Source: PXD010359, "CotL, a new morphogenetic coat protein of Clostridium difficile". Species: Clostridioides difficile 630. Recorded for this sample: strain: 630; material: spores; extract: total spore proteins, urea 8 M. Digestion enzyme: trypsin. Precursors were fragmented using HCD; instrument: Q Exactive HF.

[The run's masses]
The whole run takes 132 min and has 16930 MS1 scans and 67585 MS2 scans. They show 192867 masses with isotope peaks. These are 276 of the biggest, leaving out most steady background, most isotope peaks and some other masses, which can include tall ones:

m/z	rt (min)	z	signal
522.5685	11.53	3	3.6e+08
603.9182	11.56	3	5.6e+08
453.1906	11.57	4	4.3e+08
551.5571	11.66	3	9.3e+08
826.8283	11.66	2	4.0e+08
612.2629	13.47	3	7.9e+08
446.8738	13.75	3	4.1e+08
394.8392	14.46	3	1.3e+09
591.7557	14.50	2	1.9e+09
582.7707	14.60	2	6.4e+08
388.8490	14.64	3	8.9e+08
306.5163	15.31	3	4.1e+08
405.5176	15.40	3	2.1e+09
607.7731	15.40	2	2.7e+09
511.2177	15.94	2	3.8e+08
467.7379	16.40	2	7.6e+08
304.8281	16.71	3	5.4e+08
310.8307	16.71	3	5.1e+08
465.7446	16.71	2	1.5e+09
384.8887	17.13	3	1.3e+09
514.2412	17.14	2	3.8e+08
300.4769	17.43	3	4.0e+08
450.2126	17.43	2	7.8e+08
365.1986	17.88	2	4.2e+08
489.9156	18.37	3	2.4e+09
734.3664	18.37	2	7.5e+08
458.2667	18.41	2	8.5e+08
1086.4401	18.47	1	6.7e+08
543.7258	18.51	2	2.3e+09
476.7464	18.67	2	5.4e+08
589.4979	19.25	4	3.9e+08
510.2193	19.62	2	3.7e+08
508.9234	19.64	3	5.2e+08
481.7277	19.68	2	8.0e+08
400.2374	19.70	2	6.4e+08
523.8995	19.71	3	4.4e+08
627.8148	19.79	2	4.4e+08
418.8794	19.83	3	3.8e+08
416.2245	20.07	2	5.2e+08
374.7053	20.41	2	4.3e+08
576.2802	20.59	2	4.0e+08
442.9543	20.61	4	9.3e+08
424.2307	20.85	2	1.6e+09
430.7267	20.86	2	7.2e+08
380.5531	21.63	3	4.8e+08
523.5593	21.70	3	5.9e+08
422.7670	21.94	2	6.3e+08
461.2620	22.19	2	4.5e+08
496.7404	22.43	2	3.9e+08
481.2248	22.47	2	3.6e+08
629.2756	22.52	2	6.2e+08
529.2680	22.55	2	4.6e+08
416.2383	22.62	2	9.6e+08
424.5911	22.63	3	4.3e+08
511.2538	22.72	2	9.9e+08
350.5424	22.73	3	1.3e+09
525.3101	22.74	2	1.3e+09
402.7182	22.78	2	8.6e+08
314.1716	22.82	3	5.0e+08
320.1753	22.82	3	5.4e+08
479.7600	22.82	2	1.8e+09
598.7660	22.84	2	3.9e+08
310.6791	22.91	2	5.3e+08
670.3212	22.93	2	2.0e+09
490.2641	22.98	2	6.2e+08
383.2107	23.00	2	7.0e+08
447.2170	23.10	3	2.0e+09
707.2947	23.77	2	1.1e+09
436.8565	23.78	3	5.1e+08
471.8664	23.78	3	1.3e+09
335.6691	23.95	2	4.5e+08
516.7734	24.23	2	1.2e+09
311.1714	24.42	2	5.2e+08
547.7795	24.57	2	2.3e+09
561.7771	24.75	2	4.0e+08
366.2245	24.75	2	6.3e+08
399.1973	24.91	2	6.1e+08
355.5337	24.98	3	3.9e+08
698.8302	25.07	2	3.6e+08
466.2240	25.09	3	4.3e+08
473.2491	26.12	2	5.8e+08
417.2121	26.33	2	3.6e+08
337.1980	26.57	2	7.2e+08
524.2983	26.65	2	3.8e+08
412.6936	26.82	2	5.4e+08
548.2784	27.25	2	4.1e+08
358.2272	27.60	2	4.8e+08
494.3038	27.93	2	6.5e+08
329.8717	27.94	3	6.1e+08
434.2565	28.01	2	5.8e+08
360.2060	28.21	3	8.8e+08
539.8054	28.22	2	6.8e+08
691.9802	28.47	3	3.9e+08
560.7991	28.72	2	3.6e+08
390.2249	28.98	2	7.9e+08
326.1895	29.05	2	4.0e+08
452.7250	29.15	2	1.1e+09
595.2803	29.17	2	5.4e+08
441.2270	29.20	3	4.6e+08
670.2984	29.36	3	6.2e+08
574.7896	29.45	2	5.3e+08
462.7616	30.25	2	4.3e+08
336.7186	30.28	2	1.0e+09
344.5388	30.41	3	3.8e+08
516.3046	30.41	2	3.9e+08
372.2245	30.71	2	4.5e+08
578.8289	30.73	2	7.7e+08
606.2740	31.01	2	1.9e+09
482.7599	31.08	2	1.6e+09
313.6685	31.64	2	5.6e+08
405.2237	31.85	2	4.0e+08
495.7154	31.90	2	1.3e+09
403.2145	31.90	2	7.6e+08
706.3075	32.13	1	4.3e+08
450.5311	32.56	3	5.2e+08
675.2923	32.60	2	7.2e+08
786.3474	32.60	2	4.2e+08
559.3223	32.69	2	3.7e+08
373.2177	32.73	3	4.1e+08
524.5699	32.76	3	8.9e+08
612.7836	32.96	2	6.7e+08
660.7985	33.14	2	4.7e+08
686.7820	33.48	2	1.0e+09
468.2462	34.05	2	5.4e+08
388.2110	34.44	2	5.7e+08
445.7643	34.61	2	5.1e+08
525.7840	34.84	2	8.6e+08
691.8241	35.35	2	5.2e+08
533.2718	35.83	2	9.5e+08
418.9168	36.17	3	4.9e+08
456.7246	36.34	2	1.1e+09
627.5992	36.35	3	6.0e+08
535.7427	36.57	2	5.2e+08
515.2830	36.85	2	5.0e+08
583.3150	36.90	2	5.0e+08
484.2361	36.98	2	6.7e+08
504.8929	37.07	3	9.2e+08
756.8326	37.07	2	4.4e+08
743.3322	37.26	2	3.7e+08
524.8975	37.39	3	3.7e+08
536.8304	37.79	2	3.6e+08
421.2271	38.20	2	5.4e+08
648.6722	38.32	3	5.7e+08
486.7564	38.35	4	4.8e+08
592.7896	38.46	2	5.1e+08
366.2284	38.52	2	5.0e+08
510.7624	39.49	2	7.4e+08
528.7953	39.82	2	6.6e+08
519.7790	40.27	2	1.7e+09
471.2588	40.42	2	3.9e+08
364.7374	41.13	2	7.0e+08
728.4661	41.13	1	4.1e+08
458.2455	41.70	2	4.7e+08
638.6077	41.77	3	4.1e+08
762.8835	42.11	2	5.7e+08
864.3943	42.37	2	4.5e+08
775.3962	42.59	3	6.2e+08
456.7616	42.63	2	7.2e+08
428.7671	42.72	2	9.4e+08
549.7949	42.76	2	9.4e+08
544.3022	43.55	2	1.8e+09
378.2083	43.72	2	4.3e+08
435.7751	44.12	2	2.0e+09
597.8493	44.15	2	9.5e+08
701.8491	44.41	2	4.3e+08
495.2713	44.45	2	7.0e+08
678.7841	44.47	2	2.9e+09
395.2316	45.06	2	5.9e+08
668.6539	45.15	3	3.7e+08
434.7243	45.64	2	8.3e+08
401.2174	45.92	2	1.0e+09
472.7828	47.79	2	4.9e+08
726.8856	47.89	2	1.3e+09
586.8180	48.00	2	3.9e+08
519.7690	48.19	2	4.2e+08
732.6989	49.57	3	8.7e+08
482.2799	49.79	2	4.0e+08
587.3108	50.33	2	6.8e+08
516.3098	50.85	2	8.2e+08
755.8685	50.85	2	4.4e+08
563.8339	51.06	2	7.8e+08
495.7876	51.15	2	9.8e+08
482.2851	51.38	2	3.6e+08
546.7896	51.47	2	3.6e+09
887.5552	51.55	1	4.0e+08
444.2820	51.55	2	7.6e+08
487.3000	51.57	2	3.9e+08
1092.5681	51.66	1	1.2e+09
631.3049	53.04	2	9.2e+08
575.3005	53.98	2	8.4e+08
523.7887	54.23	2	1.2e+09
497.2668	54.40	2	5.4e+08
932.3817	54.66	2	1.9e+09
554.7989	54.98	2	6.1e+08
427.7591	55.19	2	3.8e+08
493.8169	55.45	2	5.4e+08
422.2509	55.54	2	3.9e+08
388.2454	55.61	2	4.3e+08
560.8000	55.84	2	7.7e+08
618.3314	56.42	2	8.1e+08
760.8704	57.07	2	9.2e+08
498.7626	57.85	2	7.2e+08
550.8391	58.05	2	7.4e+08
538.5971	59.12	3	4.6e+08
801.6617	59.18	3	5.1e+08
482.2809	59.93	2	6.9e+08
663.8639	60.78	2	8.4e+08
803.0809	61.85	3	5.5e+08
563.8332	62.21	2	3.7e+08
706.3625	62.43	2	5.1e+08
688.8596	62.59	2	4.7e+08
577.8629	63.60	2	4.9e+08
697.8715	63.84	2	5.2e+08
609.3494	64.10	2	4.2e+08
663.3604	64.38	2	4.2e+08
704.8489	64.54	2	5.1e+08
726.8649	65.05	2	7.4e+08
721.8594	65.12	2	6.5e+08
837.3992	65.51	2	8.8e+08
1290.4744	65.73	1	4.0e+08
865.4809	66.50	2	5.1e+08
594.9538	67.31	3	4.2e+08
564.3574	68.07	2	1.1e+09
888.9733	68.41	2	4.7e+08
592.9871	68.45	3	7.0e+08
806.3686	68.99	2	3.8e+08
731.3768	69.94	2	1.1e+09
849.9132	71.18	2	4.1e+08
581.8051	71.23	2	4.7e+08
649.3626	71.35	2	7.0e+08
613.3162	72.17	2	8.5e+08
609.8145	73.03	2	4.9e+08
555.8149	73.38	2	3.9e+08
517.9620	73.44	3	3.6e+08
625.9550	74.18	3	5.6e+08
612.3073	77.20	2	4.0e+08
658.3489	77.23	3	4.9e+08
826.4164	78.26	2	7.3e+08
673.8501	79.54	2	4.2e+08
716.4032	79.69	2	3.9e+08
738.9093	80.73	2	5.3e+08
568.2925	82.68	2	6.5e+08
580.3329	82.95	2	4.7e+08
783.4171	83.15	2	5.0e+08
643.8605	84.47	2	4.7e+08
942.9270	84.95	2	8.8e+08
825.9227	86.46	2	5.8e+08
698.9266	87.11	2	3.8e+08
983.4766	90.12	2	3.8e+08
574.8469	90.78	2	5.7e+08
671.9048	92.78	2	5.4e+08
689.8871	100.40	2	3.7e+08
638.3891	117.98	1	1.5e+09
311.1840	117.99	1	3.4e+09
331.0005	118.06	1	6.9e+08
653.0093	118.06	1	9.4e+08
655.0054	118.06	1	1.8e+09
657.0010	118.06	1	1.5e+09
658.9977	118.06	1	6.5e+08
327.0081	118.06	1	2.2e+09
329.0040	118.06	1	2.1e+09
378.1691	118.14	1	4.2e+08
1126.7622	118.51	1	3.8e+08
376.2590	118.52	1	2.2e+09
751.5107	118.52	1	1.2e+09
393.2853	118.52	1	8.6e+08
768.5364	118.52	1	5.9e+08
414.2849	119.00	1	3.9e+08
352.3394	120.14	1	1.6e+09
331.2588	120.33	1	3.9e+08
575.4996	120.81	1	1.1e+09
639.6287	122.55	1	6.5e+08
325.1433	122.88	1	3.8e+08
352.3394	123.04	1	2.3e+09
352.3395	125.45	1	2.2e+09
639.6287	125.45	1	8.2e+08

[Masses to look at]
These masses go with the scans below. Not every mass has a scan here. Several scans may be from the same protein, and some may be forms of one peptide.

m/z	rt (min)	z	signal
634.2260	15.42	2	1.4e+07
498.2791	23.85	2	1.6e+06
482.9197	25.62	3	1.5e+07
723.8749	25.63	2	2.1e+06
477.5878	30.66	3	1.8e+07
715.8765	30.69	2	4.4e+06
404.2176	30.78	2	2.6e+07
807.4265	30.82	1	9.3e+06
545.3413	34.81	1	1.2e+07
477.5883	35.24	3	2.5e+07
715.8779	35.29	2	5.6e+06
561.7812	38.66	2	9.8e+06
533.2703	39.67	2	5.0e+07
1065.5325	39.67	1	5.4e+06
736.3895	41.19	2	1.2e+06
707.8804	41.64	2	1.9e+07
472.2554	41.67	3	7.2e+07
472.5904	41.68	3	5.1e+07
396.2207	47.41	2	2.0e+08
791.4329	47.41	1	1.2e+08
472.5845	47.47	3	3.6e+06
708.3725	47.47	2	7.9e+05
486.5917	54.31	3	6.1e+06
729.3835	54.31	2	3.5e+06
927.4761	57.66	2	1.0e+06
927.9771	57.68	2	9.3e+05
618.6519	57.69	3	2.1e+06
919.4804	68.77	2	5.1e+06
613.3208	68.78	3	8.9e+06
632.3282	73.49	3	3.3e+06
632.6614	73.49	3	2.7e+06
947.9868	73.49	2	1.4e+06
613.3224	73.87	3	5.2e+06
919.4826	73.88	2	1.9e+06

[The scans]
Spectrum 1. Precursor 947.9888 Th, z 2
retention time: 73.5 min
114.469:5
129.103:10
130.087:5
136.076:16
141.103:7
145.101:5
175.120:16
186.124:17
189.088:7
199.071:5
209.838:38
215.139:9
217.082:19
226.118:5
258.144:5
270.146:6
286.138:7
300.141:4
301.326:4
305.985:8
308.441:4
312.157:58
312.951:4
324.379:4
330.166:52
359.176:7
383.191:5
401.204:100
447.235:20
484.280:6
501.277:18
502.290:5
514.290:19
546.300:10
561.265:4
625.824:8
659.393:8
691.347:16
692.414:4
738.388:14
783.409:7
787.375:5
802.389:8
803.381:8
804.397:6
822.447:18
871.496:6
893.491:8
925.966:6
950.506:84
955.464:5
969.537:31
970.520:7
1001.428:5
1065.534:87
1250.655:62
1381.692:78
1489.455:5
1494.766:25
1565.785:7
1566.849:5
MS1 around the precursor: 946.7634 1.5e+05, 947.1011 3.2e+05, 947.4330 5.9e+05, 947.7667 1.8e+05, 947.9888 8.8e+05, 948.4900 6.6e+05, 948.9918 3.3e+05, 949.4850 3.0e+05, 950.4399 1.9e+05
Peptide call: DTLAIMK(cam)DGAYIVNTGR [90%]
Protein: D-2-hydroxyacid dehydrogenase (NAD(+)) (ldhA, Q5U922)
Assignments:
ion	m/z
imm. Y	136.076
y1	175.120
a2	189.088
b2-H2O	199.071
int TL	215.139
b2	217.082
b3-H2O	312.157
b3	330.166
b4-H2O	383.191
b4	401.204
y4	447.235
b5	514.290
y5	546.300
y11^2	625.824
y6	659.393
y12^2	691.347
y14^2	783.409
y7	822.447
y8	893.491
y9	950.506
y10	1065.534
y11	1250.655
y12	1381.692
y13	1494.766

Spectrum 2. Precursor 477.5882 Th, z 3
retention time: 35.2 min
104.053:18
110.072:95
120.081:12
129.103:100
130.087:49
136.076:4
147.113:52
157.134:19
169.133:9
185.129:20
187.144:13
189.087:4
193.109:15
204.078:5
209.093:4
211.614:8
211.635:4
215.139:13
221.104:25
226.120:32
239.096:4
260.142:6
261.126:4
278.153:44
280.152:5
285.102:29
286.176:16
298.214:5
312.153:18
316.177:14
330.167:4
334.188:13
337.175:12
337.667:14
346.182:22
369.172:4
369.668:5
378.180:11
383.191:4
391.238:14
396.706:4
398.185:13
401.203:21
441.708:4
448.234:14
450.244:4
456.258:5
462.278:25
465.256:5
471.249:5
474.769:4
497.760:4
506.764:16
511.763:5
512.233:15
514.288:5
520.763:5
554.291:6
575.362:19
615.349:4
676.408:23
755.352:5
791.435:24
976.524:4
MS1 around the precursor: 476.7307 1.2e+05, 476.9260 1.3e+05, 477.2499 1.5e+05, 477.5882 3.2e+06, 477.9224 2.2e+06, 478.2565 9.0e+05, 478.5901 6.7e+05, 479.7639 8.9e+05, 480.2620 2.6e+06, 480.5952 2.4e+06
Peptide call: HM(ox)INKDTLAIMK [99%]
Protein: D-2-hydroxyacid dehydrogenase (NAD(+)) (ldhA, Q5U922)
Assignments:
ion	m/z
imm. M	104.053
imm. H	110.072
y1-H2O	129.103
y1-NH3	130.087
y1	147.113
int LA-CO	157.134
int LA	185.129
int TL-CO	187.144
int TL	215.139
b2-CH4SO	221.104
y2-H2O	260.142
y2-NH3	261.126
y2	278.153
b2	285.102
int TLA	286.176
int LAI	298.214
b5-NH3^2	312.153
int DTL	330.167
b3-CH4SO	334.188
b6-H2O^2	369.172
b6-NH3^2	369.668
b6^2	378.180
y3	391.238
b3	398.185
int DTLA	401.203
b4-CH4SO	448.234
precursor-CH4SO^3	456.258
y4	462.278
b9-H2O^2	511.763
b4	512.233
b9^2	520.763
y5	575.362
y6	676.408
b6	755.352
y7	791.435
b9-CH4SO	976.524

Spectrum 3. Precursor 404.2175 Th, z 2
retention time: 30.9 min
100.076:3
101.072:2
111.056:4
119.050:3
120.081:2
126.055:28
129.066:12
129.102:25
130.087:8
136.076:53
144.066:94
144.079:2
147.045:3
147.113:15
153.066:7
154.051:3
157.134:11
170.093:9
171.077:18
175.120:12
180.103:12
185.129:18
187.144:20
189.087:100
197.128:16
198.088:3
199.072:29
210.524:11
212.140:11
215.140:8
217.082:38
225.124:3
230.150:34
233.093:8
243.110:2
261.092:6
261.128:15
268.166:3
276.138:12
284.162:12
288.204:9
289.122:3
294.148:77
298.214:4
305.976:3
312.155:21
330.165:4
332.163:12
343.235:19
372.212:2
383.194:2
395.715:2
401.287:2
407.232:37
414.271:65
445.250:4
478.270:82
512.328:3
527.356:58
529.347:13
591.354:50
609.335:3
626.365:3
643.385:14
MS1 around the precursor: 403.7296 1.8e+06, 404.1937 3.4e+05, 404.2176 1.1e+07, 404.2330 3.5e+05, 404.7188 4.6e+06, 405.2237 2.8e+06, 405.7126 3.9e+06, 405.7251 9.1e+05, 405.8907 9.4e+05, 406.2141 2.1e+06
Compared with scan 1, the neutral mass is about 1087.54 Da lighter. The peaks in common include scan 1's b2 and b3. Shifted by that mass: scan 1's y12 to 294.148 (y2 here), y13 to 407.232 (y3 here).
Peptide call: DTLAIM(ox)K [99%]
Protein: D-2-hydroxyacid dehydrogenase (NAD(+)) (ldhA, Q5U922)
Assignments:
ion	m/z
y1-H2O	129.102
y1-NH3	130.087
y1	147.113
a2	189.087
b2-H2O	199.072
b2	217.082
y2-CH4SO	230.150
y2-H2O	276.138
y2	294.148
int LAI	298.214
b3-H2O	312.155
b3	330.165
int AIM(ox)	332.163
y3-CH4SO	343.235
b4-H2O	383.194
y3	407.232
y4-CH4SO	414.271
int LAIM(ox)	445.250
y4	478.270
y5-CH4SO	527.356
y5	591.354

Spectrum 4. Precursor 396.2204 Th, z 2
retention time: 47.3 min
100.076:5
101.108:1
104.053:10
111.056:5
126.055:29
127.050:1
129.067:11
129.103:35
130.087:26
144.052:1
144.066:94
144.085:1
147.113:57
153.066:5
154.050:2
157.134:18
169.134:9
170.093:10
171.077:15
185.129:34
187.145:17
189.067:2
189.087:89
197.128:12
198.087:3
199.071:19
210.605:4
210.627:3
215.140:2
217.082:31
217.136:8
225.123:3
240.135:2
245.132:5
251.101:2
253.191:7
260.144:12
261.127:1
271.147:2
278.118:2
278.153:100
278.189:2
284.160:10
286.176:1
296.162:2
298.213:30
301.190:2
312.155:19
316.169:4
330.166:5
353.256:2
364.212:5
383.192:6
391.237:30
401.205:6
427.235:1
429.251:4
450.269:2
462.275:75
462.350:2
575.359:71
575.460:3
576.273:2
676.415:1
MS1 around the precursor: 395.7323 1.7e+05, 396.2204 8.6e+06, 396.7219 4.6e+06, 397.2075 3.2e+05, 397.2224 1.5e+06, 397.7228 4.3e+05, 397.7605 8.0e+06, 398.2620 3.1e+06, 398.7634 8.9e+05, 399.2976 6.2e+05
Relative to scan 3, this peptide measures about 15.99 Da lighter. The peaks in common include that scan's b2, b3 and y1. Shifted by that mass: scan 3's y2 to 278.153, y3 to 391.237, y4 to 462.275, y5 to 575.359.
Peptide call: DTLAIMK [99%]
Protein: D-2-hydroxyacid dehydrogenase (NAD(+)) (ldhA, Q5U922)
Assignments:
ion	m/z
imm. K	101.108
imm. M	104.053
y1-H2O	129.103
y1-NH3	130.087
y1	147.113
int LA-CO	157.134
int LA	185.129
int TL-CO	187.145
a2	189.087
int TL-H2O	197.128
b2-H2O	199.071
int TL	215.140
b2	217.082
int IM-CO	217.136
int IM	245.132
y2-H2O	260.144
y2-NH3	261.127
y2	278.153
int TLA	286.176
int LAI	298.213
b3-H2O	312.155
int AIM	316.169
b3	330.166
b4-H2O	383.192
y3	391.237
b4	401.205
int LAIM	429.251
y4	462.275
y5	575.359

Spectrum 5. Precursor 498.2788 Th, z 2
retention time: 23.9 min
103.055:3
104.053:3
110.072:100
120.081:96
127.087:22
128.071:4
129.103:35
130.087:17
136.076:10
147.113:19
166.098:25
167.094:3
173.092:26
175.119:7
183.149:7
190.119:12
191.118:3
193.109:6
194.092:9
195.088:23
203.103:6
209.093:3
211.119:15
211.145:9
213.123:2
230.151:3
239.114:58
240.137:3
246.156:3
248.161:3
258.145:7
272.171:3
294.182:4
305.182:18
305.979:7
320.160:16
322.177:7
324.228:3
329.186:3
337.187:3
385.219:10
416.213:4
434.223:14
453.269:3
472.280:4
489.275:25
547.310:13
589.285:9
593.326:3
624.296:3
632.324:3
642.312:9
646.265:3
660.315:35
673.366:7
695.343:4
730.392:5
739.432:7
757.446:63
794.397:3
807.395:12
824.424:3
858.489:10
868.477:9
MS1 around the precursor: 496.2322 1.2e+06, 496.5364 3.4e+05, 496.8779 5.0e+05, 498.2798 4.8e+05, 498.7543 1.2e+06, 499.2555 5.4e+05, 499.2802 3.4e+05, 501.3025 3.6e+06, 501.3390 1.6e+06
Peptide call: HTPLLEGTK [99%]
Protein: D-2-hydroxyacid dehydrogenase (NAD(+)) (ldhA, Q5U922)
Assignments:
ion	m/z
imm. H	110.072
y1-H2O	129.103
y1-NH3	130.087
y1	147.113
int PL-CO	183.149
a2	211.119
int PL	211.145
y2-H2O	230.151
b2	239.114
y2	248.161
y3	305.182
int PLL	324.228
b6-H2O^2	337.187
y4-H2O	416.213
y4	434.223
int PLLE	453.269
precursor-H2O^2	489.275
y5	547.310
b6-H2O	673.366
b7-H2O	730.392
y7-H2O	739.432
y7	757.446
y8	858.489

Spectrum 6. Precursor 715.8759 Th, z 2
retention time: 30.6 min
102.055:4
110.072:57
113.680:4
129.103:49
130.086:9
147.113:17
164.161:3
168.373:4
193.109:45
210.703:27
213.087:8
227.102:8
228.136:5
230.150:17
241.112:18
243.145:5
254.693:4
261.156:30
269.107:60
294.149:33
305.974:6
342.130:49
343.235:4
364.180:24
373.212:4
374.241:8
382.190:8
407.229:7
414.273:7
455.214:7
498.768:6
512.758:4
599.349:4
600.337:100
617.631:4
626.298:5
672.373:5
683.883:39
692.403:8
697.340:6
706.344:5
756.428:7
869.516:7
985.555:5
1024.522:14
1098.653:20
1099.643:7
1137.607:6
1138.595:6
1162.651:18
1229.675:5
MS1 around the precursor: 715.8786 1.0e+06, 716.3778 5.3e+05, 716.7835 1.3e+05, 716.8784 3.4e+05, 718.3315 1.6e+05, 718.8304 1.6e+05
Against scan 3, this peptide measures about 623.32 Da heavier. The peaks in common include that scan's y1, y2 and y3.
Peptide call: HMINKDTLAIM(ox)K [99%]
Protein: D-2-hydroxyacid dehydrogenase (NAD(+)) (ldhA, Q5U922)
Assignments:
ion	m/z
imm. H	110.072
y1-H2O	129.103
y1-NH3	130.086
y1	147.113
y2-CH4SO	230.150
a2	241.112
b2	269.107
y2	294.149
y3-CH4SO	343.235
b3-H2O	364.180
b3	382.190
y3	407.229
y4-CH4SO	414.273
y6	692.403
b9	1024.522
y10-CH4SO	1098.653
b10	1137.607
y10	1162.651

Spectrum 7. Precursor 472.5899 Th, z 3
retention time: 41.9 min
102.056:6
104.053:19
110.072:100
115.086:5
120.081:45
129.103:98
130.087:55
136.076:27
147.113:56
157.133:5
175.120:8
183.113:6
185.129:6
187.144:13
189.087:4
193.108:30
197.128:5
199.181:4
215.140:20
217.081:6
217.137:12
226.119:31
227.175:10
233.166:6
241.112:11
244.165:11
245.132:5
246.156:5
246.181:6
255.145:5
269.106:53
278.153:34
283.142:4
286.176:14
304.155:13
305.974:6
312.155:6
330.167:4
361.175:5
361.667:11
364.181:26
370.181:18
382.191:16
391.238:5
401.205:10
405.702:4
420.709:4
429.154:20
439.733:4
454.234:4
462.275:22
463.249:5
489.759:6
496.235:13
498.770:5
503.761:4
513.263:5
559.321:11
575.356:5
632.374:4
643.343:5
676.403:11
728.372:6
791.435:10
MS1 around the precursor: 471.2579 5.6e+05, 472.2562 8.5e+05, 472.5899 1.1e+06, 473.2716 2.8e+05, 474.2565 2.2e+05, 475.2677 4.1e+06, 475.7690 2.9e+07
Peptide call: HMINKDTLAIMK as its M+1 isotope [99%]
Protein: D-2-hydroxyacid dehydrogenase (NAD(+)) (ldhA, Q5U922)
Assignments:
ion	m/z
imm. M	104.053
imm. H	110.072
y1-H2O	129.103
y1-NH3	130.087
y1	147.113
int LA-CO	157.133
int LA	185.129
int TL-CO	187.144
int DT-CO	189.087
int TL-H2O	197.128
int TL	215.140
int DT	217.081
int MI-CO	217.137
a2	241.112
int MI	245.132
b2	269.106
y2	278.153
int TLA	286.176
b5-NH3^2	304.155
int DTL-H2O	312.155
int DTL	330.167
b6-H2O^2	361.175
b6-NH3^2	361.667
b3-H2O	364.181
b6^2	370.181
b3	382.191
y3	391.238
int DTLA	401.205
b7^2	420.709
y4	462.275
b4	496.235
b9-H2O^2	503.761
y5	575.356
y6	676.403
y7	791.435

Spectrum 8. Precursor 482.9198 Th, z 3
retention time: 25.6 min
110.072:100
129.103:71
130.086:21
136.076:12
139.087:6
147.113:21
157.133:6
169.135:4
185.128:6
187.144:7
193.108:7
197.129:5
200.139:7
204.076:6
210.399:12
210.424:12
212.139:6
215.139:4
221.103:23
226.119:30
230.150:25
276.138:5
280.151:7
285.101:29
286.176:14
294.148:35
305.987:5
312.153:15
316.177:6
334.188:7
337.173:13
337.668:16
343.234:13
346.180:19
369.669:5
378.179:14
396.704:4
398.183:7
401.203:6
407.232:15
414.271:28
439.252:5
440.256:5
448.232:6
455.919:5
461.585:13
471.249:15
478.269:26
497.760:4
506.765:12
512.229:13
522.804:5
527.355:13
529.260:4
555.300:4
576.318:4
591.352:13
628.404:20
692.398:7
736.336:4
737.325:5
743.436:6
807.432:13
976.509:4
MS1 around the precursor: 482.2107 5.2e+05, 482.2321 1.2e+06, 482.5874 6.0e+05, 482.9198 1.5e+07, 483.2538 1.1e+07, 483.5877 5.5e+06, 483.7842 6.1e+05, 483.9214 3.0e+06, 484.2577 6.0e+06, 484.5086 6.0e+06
Against scan 2, this peptide measures about 15.99 Da heavier. Shared peaks include that scan's b2, b3, b4, b6^2 and y1. Moved by the same mass: that scan's y2 to 294.148, y3 to 407.232, y4 to 478.269, y5 to 591.352, y6 to 692.398.
Peptide call: HM(ox)INKDTLAIM(ox)K [99%]
Protein: D-2-hydroxyacid dehydrogenase (NAD(+)) (ldhA, Q5U922)
Assignments:
ion	m/z
imm. H	110.072
y1-H2O	129.103
y1-NH3	130.086
y1	147.113
b2-CH4SO	221.103
y2-CH4SO	230.150
y2-H2O	276.138
b2	285.101
int TLA	286.176
y2	294.148
b5-NH3^2	312.153
b3-CH4SO	334.188
y3-CH4SO	343.234
b6-NH3^2	369.669
b6^2	378.179
b3	398.183
int DTLA	401.203
y3	407.232
y4-CH4SO	414.271
b4-CH4SO	448.232
precursor-CH4SO^3	461.585
y4	478.269
b4	512.229
y5-CH4SO	527.355
y5	591.352
y6-CH4SO	628.404
y6	692.398
y7	807.432

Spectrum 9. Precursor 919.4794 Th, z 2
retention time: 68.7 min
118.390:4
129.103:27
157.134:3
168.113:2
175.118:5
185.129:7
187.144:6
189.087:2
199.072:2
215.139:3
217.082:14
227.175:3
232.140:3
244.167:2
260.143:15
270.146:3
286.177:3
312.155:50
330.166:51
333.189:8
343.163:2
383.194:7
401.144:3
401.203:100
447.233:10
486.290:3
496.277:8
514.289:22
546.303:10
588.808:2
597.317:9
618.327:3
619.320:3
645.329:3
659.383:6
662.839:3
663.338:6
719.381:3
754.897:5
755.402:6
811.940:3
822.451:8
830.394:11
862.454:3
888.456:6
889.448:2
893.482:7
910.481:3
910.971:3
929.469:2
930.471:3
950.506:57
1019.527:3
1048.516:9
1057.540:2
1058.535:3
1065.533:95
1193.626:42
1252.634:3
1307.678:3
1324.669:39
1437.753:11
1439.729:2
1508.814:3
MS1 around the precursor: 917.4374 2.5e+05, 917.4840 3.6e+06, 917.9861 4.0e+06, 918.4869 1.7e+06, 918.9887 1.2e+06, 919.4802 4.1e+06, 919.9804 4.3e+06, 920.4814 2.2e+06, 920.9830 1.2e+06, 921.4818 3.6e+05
Compared with scan 1, this peptide measures about 57.02 Da lighter. Shared peaks include scan 1's y1, y4, y5, y6, y7, y8, y9 and y10. Moved by the same mass, divided by the ion's charge: scan 1's y11 to 1193.626, y11^2 to 597.317, y12 to 1324.669, y12^2 to 662.839, y13 to 1437.753.
Peptide call: DTLAIMKDGAYIVNTGR [99%]
Protein: D-2-hydroxyacid dehydrogenase (NAD(+)) (ldhA, Q5U922)
Assignments:
ion	m/z
int LA-CO	157.134
y1	175.118
int LA	185.129
int TL-CO	187.144
a2	189.087
b2-H2O	199.072
int TL	215.139
b2	217.082
y2	232.140
int MK	260.143
int TLA	286.177
b3-H2O	312.155
b3	330.166
y3	333.189
b4-H2O	383.194
b4	401.203
y4	447.233
a5	486.290
b5-H2O	496.277
b5	514.289
y5	546.303
y11-NH3^2	588.808
y11^2	597.317
b6	645.329
y6	659.383
y12^2	662.839
y13^2	719.381
y14^2	754.897
y14^2 iso1	755.402
y7	822.451
b8	888.456
y8	893.482
precursor-H2O^2	910.481
precursor-NH3^2	910.971
y9	950.506
y10-NH3	1048.516
y10	1065.533
y11	1193.626
y12	1324.669
y13	1437.753

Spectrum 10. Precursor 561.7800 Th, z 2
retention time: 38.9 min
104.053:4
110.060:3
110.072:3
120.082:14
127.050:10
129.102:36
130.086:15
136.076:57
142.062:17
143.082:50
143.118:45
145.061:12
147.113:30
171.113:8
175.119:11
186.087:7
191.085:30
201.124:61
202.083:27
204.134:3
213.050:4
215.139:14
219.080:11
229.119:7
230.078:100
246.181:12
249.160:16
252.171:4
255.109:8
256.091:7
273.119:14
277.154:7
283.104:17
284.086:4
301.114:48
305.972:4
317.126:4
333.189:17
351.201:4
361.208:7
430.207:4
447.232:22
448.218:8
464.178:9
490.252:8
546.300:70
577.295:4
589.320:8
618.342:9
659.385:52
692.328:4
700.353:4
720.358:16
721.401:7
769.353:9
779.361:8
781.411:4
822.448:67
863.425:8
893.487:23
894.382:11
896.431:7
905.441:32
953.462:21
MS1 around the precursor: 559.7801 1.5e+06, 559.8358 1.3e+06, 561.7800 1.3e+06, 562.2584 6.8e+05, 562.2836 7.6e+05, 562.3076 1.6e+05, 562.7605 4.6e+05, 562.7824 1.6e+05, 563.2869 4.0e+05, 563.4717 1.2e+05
Peptide call: (cam)-DGAYIVNTGR [45%] or D(cam)GAYIVNTGR [15%] or anything else [40%]
Protein: D-2-hydroxyacid dehydrogenase (NAD(+)) (ldhA, Q5U922), if the peptide is right
Assignments for the first candidate:
ion	m/z
imm. Y	136.076
a1	145.061
y1	175.119
a2	202.083
b2	230.078
int YI-CO	249.160
a3	273.119
int YI	277.154
b3-H2O	283.104
b3	301.114
y3	333.189
y4-NH3	430.207
y4	447.232
b4	464.178
y5	546.300
y6	659.385
y7	822.448
y8	893.487

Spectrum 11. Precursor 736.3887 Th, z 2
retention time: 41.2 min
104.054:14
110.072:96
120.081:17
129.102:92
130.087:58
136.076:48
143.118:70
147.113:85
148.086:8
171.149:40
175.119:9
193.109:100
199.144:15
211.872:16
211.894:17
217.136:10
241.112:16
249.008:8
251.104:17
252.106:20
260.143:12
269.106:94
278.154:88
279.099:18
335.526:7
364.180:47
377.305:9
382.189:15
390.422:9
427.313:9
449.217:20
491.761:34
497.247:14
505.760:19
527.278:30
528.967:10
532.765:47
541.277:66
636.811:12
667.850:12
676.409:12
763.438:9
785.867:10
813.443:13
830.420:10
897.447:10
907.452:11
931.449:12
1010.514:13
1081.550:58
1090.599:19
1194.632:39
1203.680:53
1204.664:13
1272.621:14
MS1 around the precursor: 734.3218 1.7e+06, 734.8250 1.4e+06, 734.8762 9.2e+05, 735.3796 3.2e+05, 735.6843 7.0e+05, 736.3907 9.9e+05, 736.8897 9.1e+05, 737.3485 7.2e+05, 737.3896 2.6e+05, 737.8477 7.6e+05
Compared with scan 2, the neutral mass is about 41.02 Da heavier. Shared peaks include that scan's y1, y2 and y6. Shifted by that mass, divided by the ion's charge: that scan's b9^2 to 541.277.
Peptide call: HMINK(cam)DTLAIMK [65%] or HMINKD(cam)TLAIMK [10%] or anything else [25%]
Protein: D-2-hydroxyacid dehydrogenase (NAD(+)) (ldhA, Q5U922), if the peptide is right
Assignments for the first candidate:
ion	m/z
imm. M	104.054
imm. H	110.072
y1-H2O	129.102
y1-NH3	130.087
y1	147.113
a2	241.112
y2-H2O	260.143
b2	269.106
y2	278.154
b3-H2O	364.180
b3	382.189
b7^2	449.217
b8-NH3^2	497.247
b8^2	505.760
b9-NH3^2	532.765
b9^2	541.277
y6	676.409
b8	1010.514
b9	1081.550
y9	1090.599
b10	1194.632
y10	1203.680

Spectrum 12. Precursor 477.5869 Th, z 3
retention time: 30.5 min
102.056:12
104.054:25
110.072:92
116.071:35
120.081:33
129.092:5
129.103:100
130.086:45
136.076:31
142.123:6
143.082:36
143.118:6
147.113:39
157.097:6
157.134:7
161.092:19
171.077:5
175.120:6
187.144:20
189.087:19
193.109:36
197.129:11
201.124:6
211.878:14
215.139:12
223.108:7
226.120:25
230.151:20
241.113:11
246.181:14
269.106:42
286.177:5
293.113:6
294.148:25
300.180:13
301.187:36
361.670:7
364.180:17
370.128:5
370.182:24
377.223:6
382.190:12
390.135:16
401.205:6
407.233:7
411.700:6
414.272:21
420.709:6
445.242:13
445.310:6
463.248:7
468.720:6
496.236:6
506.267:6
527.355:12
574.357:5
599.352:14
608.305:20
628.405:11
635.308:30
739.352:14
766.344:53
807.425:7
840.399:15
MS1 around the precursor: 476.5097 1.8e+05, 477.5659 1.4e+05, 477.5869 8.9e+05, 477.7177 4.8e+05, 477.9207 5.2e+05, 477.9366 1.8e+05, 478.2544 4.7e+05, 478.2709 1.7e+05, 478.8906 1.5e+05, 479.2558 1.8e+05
Same neutral mass as scan 6, at another charge and at about the same time. Recurring here: that scan's b2, b3, y1, y2 and y3.
Peptide call: HMINKDTLAIM(ox)K [99%]
Protein: D-2-hydroxyacid dehydrogenase (NAD(+)) (ldhA, Q5U922)
Assignments:
ion	m/z
imm. M	104.054
imm. H	110.072
y1-H2O	129.103
y1-NH3	130.086
y1	147.113
y2-CH4SO	230.151
a2	241.113
b2	269.106
int TLA	286.177
y2	294.148
b6-NH3^2	361.670
b3-H2O	364.180
b6^2	370.182
b3	382.190
int DTLA	401.205
y3	407.233
b7-H2O^2	411.700
y4-CH4SO	414.272
b7^2	420.709
b4	496.236
y5-CH4SO	527.355
y6-CH4SO	628.405
b6	739.352
y7	807.425
b7	840.399

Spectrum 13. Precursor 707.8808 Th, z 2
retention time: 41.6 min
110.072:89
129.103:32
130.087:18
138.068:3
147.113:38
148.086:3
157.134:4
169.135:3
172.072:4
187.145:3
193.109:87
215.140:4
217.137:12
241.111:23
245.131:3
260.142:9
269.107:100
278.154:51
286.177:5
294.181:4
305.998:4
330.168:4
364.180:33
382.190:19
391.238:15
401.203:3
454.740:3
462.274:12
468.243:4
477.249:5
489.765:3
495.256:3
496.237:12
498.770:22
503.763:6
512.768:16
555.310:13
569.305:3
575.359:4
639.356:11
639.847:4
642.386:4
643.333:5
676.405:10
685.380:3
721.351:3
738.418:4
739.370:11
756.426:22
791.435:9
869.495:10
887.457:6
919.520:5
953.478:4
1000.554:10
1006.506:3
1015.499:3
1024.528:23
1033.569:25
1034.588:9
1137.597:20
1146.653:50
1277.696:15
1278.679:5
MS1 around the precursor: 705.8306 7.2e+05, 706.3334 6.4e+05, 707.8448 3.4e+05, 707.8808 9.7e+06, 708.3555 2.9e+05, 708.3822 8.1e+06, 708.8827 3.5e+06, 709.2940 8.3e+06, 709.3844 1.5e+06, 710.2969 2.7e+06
Relative to scan 6, the neutral mass is about 15.99 Da lighter. Shared peaks include that scan's b2, b3, b9, b10 and y1. Shifted by that mass: that scan's y2 to 278.154, y3 to 391.238, y6 to 676.405, y10 to 1146.653.
Peptide call: HMINKDTLAIMK [99%]
Protein: D-2-hydroxyacid dehydrogenase (NAD(+)) (ldhA, Q5U922)
Assignments:
ion	m/z
imm. H	110.072
y1-H2O	129.103
y1-NH3	130.087
y1	147.113
int TL-CO	187.145
int TL	215.140
int MI-CO	217.137
a2	241.111
int MI	245.131
y2-H2O	260.142
b2	269.107
y2	278.154
int TLA	286.177
int DTL	330.168
b3-H2O	364.180
b3	382.190
y3	391.238
int DTLA	401.203
y4	462.274
b8-H2O^2	468.243
b8^2	477.249
b4	496.237
b9-H2O^2	503.763
b9^2	512.768
b10^2	569.305
y5	575.359
y11^2	639.356
y6	676.405
b6-H2O	721.351
b6	739.370
y7	791.435
y8	919.520
b8	953.478
b9-H2O	1006.506
b9	1024.528
y9	1033.569
b10	1137.597
y10	1146.653
y11	1277.696

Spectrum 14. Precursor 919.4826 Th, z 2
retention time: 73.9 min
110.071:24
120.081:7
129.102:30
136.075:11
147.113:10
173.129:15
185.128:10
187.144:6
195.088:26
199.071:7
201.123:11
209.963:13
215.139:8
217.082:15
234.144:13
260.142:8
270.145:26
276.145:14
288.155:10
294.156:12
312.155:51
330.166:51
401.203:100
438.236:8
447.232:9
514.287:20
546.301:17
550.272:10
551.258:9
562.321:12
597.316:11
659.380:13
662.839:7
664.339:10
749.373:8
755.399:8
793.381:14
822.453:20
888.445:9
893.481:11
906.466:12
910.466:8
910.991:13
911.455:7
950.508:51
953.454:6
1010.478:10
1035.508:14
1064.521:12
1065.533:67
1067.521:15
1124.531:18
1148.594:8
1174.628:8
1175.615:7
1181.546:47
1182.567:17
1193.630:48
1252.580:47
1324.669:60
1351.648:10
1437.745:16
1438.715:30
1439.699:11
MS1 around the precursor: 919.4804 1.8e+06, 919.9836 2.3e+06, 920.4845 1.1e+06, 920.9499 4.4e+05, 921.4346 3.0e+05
Same precursor as scan 9, but 5 min later. Recurring here: scan 9's y8, y9, y10, y11, y11^2, y12, y12^2 and y13.
Peptide call: DTLAIMKDGAYIVNTGR [90%]
Protein: D-2-hydroxyacid dehydrogenase (NAD(+)) (ldhA, Q5U922)
Assignments:
ion	m/z
imm. Y	136.075
int LA	185.128
int TL-CO	187.144
b2-H2O	199.071
int TL	215.139
b2	217.082
int MK	260.142
b3-H2O	312.155
b3	330.166
b4	401.203
y8-H2O^2	438.236
y4	447.232
b5	514.287
y5	546.301
y11^2	597.316
y6	659.380
y12^2	662.839
y7	822.453
b8	888.445
y8	893.481
precursor-H2O^2	910.466
y9	950.508
y10	1065.533
y11-H2O	1175.615
y11	1193.630
y12	1324.669
y13	1437.745

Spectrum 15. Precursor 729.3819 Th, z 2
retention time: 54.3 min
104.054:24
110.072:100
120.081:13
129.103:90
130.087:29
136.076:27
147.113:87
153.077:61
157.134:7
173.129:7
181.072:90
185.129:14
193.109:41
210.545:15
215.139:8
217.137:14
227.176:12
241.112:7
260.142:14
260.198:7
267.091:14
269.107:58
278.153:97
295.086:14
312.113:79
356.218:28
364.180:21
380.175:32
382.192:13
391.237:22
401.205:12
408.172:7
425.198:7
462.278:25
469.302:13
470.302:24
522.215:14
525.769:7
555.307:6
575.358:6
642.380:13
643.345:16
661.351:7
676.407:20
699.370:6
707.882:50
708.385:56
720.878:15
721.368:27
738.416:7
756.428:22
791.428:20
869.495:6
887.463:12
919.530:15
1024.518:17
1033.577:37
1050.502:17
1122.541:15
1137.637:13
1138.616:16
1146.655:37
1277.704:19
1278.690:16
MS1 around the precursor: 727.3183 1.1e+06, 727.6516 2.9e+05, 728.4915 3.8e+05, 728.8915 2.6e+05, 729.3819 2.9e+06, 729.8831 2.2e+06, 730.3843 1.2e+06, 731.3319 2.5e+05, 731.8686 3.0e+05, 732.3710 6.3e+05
Against scan 13, the neutral mass is about 43.00 Da heavier. The peaks in common include that scan's y4, y5, y6, y7, y8, y9, y10 and y11. Moved by the same mass: scan 13's b2 to 312.113, b3 to 425.198.
Peptide call: (carb)-HMINKDTLAIMK [85%] or anything else [15%]
Protein: D-2-hydroxyacid dehydrogenase (NAD(+)) (ldhA, Q5U922)
Assignments:
ion	m/z
imm. M	104.054
imm. H	110.072
y1-H2O	129.103
y1-NH3	130.087
y1	147.113
a1	153.077
int LA-CO	157.134
b1	181.072
int LA	185.129
int TL	215.139
y2-H2O	260.142
y2	278.153
b2	312.113
y3	391.237
int DTLA	401.205
b3	425.198
y4	462.278
b4-NH3	522.215
y5	575.358
y6	676.407
precursor-NH3^2	720.878
y7	791.428
y8	919.530
y9	1033.577
b9-NH3	1050.502
y10	1146.655
y11	1277.704

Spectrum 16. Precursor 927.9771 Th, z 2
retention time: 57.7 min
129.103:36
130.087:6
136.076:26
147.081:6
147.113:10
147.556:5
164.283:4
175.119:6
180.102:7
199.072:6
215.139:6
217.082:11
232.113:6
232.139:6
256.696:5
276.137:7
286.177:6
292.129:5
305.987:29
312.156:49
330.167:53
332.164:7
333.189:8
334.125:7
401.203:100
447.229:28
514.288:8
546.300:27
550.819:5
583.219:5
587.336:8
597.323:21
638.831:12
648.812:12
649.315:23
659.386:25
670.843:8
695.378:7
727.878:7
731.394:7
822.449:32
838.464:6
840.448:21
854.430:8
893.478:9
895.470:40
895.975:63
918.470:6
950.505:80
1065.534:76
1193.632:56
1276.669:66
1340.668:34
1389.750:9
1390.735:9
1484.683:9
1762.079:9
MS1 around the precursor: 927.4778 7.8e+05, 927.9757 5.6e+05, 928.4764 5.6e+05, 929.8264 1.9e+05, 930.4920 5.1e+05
Peptide call: DTLAIM(ox)KDGAYIVNTGR as its M+1 isotope [99%]
Protein: D-2-hydroxyacid dehydrogenase (NAD(+)) (ldhA, Q5U922)
Assignments:
ion	m/z
imm. Y	136.076
y1	175.119
b2-H2O	199.072
int TL	215.139
b2	217.082
y2	232.139
int M(ox)K	276.137
int TLA	286.177
int GAY	292.129
b3-H2O	312.156
b3	330.167
int AIM(ox)	332.164
y3	333.189
b4	401.203
y4	447.229
b5	514.288
y5	546.300
y11^2	597.323
y6	659.386
y12^2	670.843
y7	822.449
b8-CH4SO	840.448
y8	893.478
precursor-H2O^2	918.470
y9	950.505
y10	1065.534
y11	1193.632
y12-CH4SO	1276.669
y12	1340.668
y13-CH4SO	1389.750

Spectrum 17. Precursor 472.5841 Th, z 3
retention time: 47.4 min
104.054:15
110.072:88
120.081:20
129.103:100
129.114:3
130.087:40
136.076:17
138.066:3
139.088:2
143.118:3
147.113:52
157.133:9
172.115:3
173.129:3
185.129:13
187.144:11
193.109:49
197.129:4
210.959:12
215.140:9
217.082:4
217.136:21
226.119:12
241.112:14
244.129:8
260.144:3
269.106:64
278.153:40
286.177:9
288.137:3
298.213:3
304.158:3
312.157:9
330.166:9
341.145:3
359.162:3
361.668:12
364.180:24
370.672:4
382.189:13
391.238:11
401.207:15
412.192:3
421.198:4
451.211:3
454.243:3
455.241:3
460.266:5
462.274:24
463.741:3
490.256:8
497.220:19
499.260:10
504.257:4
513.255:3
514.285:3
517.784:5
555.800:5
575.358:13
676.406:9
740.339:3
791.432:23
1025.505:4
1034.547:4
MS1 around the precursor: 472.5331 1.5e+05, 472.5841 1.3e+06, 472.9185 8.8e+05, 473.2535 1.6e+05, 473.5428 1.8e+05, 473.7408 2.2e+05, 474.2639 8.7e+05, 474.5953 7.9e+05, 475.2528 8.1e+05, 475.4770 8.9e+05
Relative to scan 13, the neutral mass is about 0.98 Da heavier. The peaks in common include that scan's b3, y1, y2, y3, y4, y5, y6 and y7. Moved by the same mass, divided by the ion's charge: that scan's b4 to 497.220, b6 to 740.339, b9 to 1025.505, b9^2 to 513.255, y9 to 1034.547.
Peptide call: HMIN(deam)KDTLAIMK [99%]
Protein: D-2-hydroxyacid dehydrogenase (NAD(+)) (ldhA, Q5U922)
Assignments:
ion	m/z
imm. M	104.054
imm. H	110.072
y1-H2O	129.103
y1-NH3	130.087
y1	147.113
int LA-CO	157.133
int LA	185.129
int TL-CO	187.144
int TL-H2O	197.129
int TL	215.140
int DT	217.082
a2	241.112
int N(deam)K	244.129
y2-H2O	260.144
b2	269.106
y2	278.153
int TLA	286.177
int LAI	298.213
b5-H2O^2	304.158
int DTL-H2O	312.157
int DTL	330.166
b6-H2O^2	361.668
b3-H2O	364.180
b6^2	370.672
b3	382.189
y3	391.238
b7-H2O^2	412.192
b7^2	421.198
y8^2	460.266
y4	462.274
b4	497.220
b9-H2O^2	504.257
b9^2	513.255
y9^2	517.784
y5	575.358
y6	676.406
b6	740.339
y7	791.432
b9	1025.505
y9	1034.547

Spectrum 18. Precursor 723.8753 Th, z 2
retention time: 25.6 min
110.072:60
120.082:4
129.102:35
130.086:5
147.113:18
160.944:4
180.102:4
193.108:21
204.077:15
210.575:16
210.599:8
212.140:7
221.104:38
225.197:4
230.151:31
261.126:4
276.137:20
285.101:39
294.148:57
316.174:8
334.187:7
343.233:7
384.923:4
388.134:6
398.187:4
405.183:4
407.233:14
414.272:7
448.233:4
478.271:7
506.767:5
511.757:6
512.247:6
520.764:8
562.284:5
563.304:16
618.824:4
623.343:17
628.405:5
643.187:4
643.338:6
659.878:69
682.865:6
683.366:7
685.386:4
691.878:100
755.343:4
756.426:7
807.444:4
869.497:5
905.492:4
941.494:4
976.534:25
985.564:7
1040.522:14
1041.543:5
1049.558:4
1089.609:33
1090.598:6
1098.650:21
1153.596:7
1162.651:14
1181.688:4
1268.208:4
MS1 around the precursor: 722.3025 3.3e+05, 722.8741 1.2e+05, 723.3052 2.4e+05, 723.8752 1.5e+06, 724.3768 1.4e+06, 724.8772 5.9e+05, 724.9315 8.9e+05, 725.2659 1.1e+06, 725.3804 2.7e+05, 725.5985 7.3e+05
The same neutral mass as scan 8, in a different charge state and at about the same time. Shared peaks include that scan's b2, b3, y1, y2, y3 and y4.
Peptide call: HM(ox)INKDTLAIM(ox)K [99%]
Protein: D-2-hydroxyacid dehydrogenase (NAD(+)) (ldhA, Q5U922)
Assignments:
ion	m/z
imm. H	110.072
y1-H2O	129.102
y1-NH3	130.086
y1	147.113
b2-CH4SO	221.104
y2-CH4SO	230.151
y2-H2O	276.137
b2	285.101
y2	294.148
b3-CH4SO	334.187
y3-CH4SO	343.233
b3	398.187
y3	407.233
y4-CH4SO	414.272
b4-CH4SO	448.233
y4	478.271
b9-H2O^2	511.757
b9-NH3^2	512.247
b9^2	520.764
y6-CH4SO	628.405
precursor-CH4SO^2	691.878
b6	755.343
y9-CH4SO	985.564
b9	1040.522
y9	1049.558
b10-CH4SO	1089.609
y10-CH4SO	1098.650
b10	1153.596
y10	1162.651

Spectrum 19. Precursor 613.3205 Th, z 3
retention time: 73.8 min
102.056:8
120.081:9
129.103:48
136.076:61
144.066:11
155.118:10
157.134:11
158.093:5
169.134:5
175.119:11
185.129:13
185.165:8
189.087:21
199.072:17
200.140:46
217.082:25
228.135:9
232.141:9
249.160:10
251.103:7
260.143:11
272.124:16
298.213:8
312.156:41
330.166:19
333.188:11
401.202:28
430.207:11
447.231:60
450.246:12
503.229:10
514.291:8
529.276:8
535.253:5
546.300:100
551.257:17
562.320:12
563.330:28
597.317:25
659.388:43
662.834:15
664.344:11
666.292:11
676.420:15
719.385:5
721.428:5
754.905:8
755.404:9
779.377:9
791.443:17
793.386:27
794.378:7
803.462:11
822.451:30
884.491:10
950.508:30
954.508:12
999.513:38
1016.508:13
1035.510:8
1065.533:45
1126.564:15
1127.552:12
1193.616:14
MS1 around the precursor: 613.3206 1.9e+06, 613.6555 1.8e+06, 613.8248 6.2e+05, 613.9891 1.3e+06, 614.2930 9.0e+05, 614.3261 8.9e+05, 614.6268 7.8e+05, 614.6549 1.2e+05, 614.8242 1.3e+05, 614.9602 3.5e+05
The same neutral mass as scan 9, at another charge, but 5 min later. The peaks in common include scan 9's y7, y9, y10, y11, y11^2, y12^2, y13^2 and y14^2.
Peptide call: DTLAIMKDGAYIVNTGR [99%]
Protein: D-2-hydroxyacid dehydrogenase (NAD(+)) (ldhA, Q5U922)
Assignments:
ion	m/z
imm. Y	136.076
int LA-CO	157.134
y1-NH3	158.093
y1	175.119
int LA	185.129
a2	189.087
b2-H2O	199.072
b2	217.082
y2	232.141
int MK	260.143
int LAI	298.213
b3-H2O	312.156
b3	330.166
y3	333.188
b4	401.202
y4-NH3	430.207
y4	447.231
b5	514.291
y5-NH3	529.276
y5	546.300
y11^2	597.317
y6	659.388
y12^2	662.834
y13^2	719.385
y14^2	754.905
b7-H2O	755.404
y7	822.451
y9	950.508
b10	1016.508
y10	1065.533
y11	1193.616

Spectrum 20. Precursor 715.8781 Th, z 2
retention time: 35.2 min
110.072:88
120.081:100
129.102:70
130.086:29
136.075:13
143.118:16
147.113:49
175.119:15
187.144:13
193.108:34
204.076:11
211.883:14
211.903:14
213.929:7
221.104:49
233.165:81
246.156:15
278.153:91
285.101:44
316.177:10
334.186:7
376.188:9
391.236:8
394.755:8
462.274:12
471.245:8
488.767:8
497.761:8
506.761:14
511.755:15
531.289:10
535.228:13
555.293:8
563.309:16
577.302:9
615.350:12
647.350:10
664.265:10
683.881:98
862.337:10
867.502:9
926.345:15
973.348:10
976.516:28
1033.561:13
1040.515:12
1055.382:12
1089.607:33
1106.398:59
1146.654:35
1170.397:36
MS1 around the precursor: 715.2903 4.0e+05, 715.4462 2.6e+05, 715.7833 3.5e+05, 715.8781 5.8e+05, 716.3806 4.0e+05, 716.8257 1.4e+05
Same neutral mass as scan 2, in a different charge state and at about the same time. Recurring here: that scan's b2, y1, y2, y3 and y4.
Peptide call: HM(ox)INKDTLAIMK [99%]
Protein: D-2-hydroxyacid dehydrogenase (NAD(+)) (ldhA, Q5U922)
Assignments:
ion	m/z
imm. H	110.072
y1-H2O	129.102
y1-NH3	130.086
y1	147.113
b2-CH4SO	221.104
y2	278.153
b2	285.101
b3-CH4SO	334.186
y3	391.236
y4	462.274
b9-H2O^2	511.755
b10^2	577.302
y11-CH4SO^2	615.350
y11^2	647.350
precursor-CH4SO^2	683.881
b9-CH4SO	976.516
y9	1033.561
b9	1040.515
b10-CH4SO	1089.607
y10	1146.654

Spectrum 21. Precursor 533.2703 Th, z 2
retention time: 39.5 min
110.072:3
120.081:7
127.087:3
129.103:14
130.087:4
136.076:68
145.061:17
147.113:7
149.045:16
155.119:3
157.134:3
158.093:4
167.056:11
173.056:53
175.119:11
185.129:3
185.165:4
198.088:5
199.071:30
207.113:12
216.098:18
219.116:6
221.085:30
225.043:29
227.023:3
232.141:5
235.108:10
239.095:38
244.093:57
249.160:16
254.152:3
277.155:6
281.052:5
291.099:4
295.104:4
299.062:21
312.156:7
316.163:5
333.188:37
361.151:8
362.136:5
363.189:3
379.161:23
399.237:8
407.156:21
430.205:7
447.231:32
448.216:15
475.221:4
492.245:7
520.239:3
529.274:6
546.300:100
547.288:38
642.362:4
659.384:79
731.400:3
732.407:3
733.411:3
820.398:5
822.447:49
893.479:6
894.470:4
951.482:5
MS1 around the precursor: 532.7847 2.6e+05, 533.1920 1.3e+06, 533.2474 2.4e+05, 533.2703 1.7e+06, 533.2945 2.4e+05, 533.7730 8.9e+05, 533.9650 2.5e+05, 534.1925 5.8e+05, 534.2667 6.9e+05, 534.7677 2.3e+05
Relative to scan 19, the neutral mass is about 772.41 Da lighter. Recurring here: scan 19's y1, y2, y3, y4, y5, y6 and y7. Shifted by that mass: that scan's b10 to 244.093 (b3 here).
Peptide call: DGAYIVNTGR [99%]
Protein: D-2-hydroxyacid dehydrogenase (NAD(+)) (ldhA, Q5U922)
Assignments:
ion	m/z
imm. Y	136.076
a2	145.061
y1-NH3	158.093
b2	173.056
y1	175.119
int AY-CO	207.113
a3	216.098
y2	232.141
int AY	235.108
b3	244.093
int YI-CO	249.160
int YI	277.155
y3-NH3	316.163
y3	333.188
a4	379.161
b4	407.156
y4-NH3	430.205
y4	447.231
a5	492.245
b5	520.239
y5-NH3	529.274
y5	546.300
y6-NH3	642.362
y6	659.384
y7	822.447
y8	893.479

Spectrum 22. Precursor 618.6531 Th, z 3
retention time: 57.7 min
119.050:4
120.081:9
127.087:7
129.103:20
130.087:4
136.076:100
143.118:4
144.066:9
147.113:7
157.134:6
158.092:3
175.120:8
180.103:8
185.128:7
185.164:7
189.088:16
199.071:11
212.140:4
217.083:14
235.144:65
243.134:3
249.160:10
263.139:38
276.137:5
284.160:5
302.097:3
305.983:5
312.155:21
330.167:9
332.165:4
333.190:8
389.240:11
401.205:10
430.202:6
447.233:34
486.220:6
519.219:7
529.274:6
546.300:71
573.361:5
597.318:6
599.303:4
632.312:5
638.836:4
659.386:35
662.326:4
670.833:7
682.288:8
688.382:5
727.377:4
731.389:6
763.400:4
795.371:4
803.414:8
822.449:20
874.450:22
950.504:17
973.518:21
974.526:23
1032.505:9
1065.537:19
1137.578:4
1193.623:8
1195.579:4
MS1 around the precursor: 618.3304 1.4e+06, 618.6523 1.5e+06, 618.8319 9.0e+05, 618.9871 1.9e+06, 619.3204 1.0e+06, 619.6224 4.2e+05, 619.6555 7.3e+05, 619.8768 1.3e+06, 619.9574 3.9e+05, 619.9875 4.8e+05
Against scan 14, the neutral mass is about 15.99 Da heavier. Recurring here: scan 14's y4, y5, y6, y7, y9, y10, y11 and y11^2. Moved by the same mass, divided by the ion's charge: that scan's y12^2 to 670.833.
Peptide call: DTLAIM(ox)KDGAYIVNTGR [99%]
Protein: D-2-hydroxyacid dehydrogenase (NAD(+)) (ldhA, Q5U922)
Assignments:
ion	m/z
imm. Y	136.076
int LA-CO	157.134
y1-NH3	158.092
y1	175.120
int LA	185.128
a2	189.088
b2-H2O	199.071
b2	217.083
int M(ox)K	276.137
b3-H2O	312.155
b3	330.167
int AIM(ox)	332.165
y3	333.190
b4	401.205
y4-NH3	430.202
y4	447.233
y5-NH3	529.274
y5	546.300
y11^2	597.318
y12-CH4SO^2	638.836
y6	659.386
y12-NH3^2	662.326
y12^2	670.833
y13^2	727.377
y7	822.449
y9	950.504
b10	1032.505
y10	1065.537
y11	1193.623
b11	1195.579
Probably mixed in: VYVADDALLEK, charge 2, m/z 618.33; its peaks: y1 147.113, b2 263.139, y3 389.240, y5 573.361, y7 803.414, y8 874.450, y9 973.518

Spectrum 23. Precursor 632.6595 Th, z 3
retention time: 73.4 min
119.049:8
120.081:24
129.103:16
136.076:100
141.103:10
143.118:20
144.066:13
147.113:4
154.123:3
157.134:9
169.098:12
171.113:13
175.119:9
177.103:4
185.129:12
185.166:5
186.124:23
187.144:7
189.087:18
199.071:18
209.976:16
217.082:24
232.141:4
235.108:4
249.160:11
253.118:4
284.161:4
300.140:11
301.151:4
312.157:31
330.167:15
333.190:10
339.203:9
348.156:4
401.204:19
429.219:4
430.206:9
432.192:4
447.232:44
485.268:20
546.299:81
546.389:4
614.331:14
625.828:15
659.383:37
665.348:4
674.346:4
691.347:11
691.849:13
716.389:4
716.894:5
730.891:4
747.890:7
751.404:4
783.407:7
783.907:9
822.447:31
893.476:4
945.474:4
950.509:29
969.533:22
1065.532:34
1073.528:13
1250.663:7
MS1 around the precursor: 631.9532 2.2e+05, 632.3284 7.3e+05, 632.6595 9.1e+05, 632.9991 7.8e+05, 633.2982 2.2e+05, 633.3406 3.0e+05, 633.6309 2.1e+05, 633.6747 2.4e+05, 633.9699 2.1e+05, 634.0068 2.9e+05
Peptide call: DTLAIMK(cm)DGAYIVNTGR [40%] or anything else [60%]
Protein: D-2-hydroxyacid dehydrogenase (NAD(+)) (ldhA, Q5U922), if the peptide is right
Assignments:
ion	m/z
imm. Y	136.076
int LA-CO	157.134
y1	175.119
int LA	185.129
a2	189.087
b2-H2O	199.071
b2	217.082
y2	232.141
int AY	235.108
b3-H2O	312.157
b3	330.167
y3	333.190
b4	401.204
y4-H2O	429.219
y4-NH3	430.206
y4	447.232
y5	546.299
y6	659.383
y12^2	691.849
y14^2	783.907
y7	822.447
y8	893.476
y9	950.509
y10	1065.532

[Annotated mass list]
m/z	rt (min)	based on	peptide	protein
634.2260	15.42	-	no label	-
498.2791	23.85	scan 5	HTPLLEGTK	ldhA
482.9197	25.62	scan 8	HM(ox)INKDTLAIM(ox)K	ldhA
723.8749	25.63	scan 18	HM(ox)INKDTLAIM(ox)K	ldhA
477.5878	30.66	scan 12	HMINKDTLAIM(ox)K	ldhA
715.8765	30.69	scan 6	HMINKDTLAIM(ox)K	ldhA
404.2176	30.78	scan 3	DTLAIM(ox)K	ldhA
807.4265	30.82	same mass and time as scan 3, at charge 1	DTLAIM(ox)K	ldhA
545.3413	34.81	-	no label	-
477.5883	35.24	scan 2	HM(ox)INKDTLAIMK	ldhA
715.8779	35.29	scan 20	HM(ox)INKDTLAIMK	ldhA
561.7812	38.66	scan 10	(cam)-DGAYIVNTGR (only a guess)	ldhA, if the peptide is right
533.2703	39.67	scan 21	DGAYIVNTGR	ldhA
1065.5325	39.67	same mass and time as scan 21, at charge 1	DGAYIVNTGR	ldhA
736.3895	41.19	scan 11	HMINK(cam)DTLAIMK (uncertain)	ldhA, if the peptide is right
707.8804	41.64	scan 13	HMINKDTLAIMK	ldhA
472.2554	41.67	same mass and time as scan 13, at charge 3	HMINKDTLAIMK	ldhA
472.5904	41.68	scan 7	HMINKDTLAIMK as its M+1 isotope	ldhA
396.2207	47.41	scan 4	DTLAIMK	ldhA
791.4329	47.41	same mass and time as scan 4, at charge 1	DTLAIMK	ldhA
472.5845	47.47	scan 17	HMIN(deam)KDTLAIMK	ldhA
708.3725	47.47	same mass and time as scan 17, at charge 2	HMIN(deam)KDTLAIMK	ldhA
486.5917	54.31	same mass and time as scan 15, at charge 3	(carb)-HMINKDTLAIMK	ldhA
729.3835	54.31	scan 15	(carb)-HMINKDTLAIMK	ldhA
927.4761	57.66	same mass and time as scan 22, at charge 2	DTLAIM(ox)KDGAYIVNTGR	ldhA
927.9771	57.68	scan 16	DTLAIM(ox)KDGAYIVNTGR as its M+1 isotope	ldhA
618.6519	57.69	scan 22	DTLAIM(ox)KDGAYIVNTGR	ldhA
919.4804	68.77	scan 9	DTLAIMKDGAYIVNTGR	ldhA
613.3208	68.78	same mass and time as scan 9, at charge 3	DTLAIMKDGAYIVNTGR	ldhA
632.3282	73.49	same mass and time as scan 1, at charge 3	DTLAIMK(cam)DGAYIVNTGR	ldhA
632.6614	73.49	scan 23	DTLAIMK(cm)DGAYIVNTGR (only a guess)	ldhA, if the peptide is right
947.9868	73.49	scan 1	DTLAIMK(cam)DGAYIVNTGR	ldhA
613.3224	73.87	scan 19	DTLAIMKDGAYIVNTGR	ldhA
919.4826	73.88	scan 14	DTLAIMKDGAYIVNTGR	ldhA

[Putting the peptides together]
- Scans 1, 2, 3, 4, 5, 6, 7, 8, 9, 12, 13, 14, 15, 16, 17, 18, 19, 20, 21 and 22: 5 peptides of D-2-hydroxyacid dehydrogenase (NAD(+)) (ldhA, Q5U922). These scans cover residues 207-237 of its 332 residues. Scans 10, 11 and 23 may belong here too.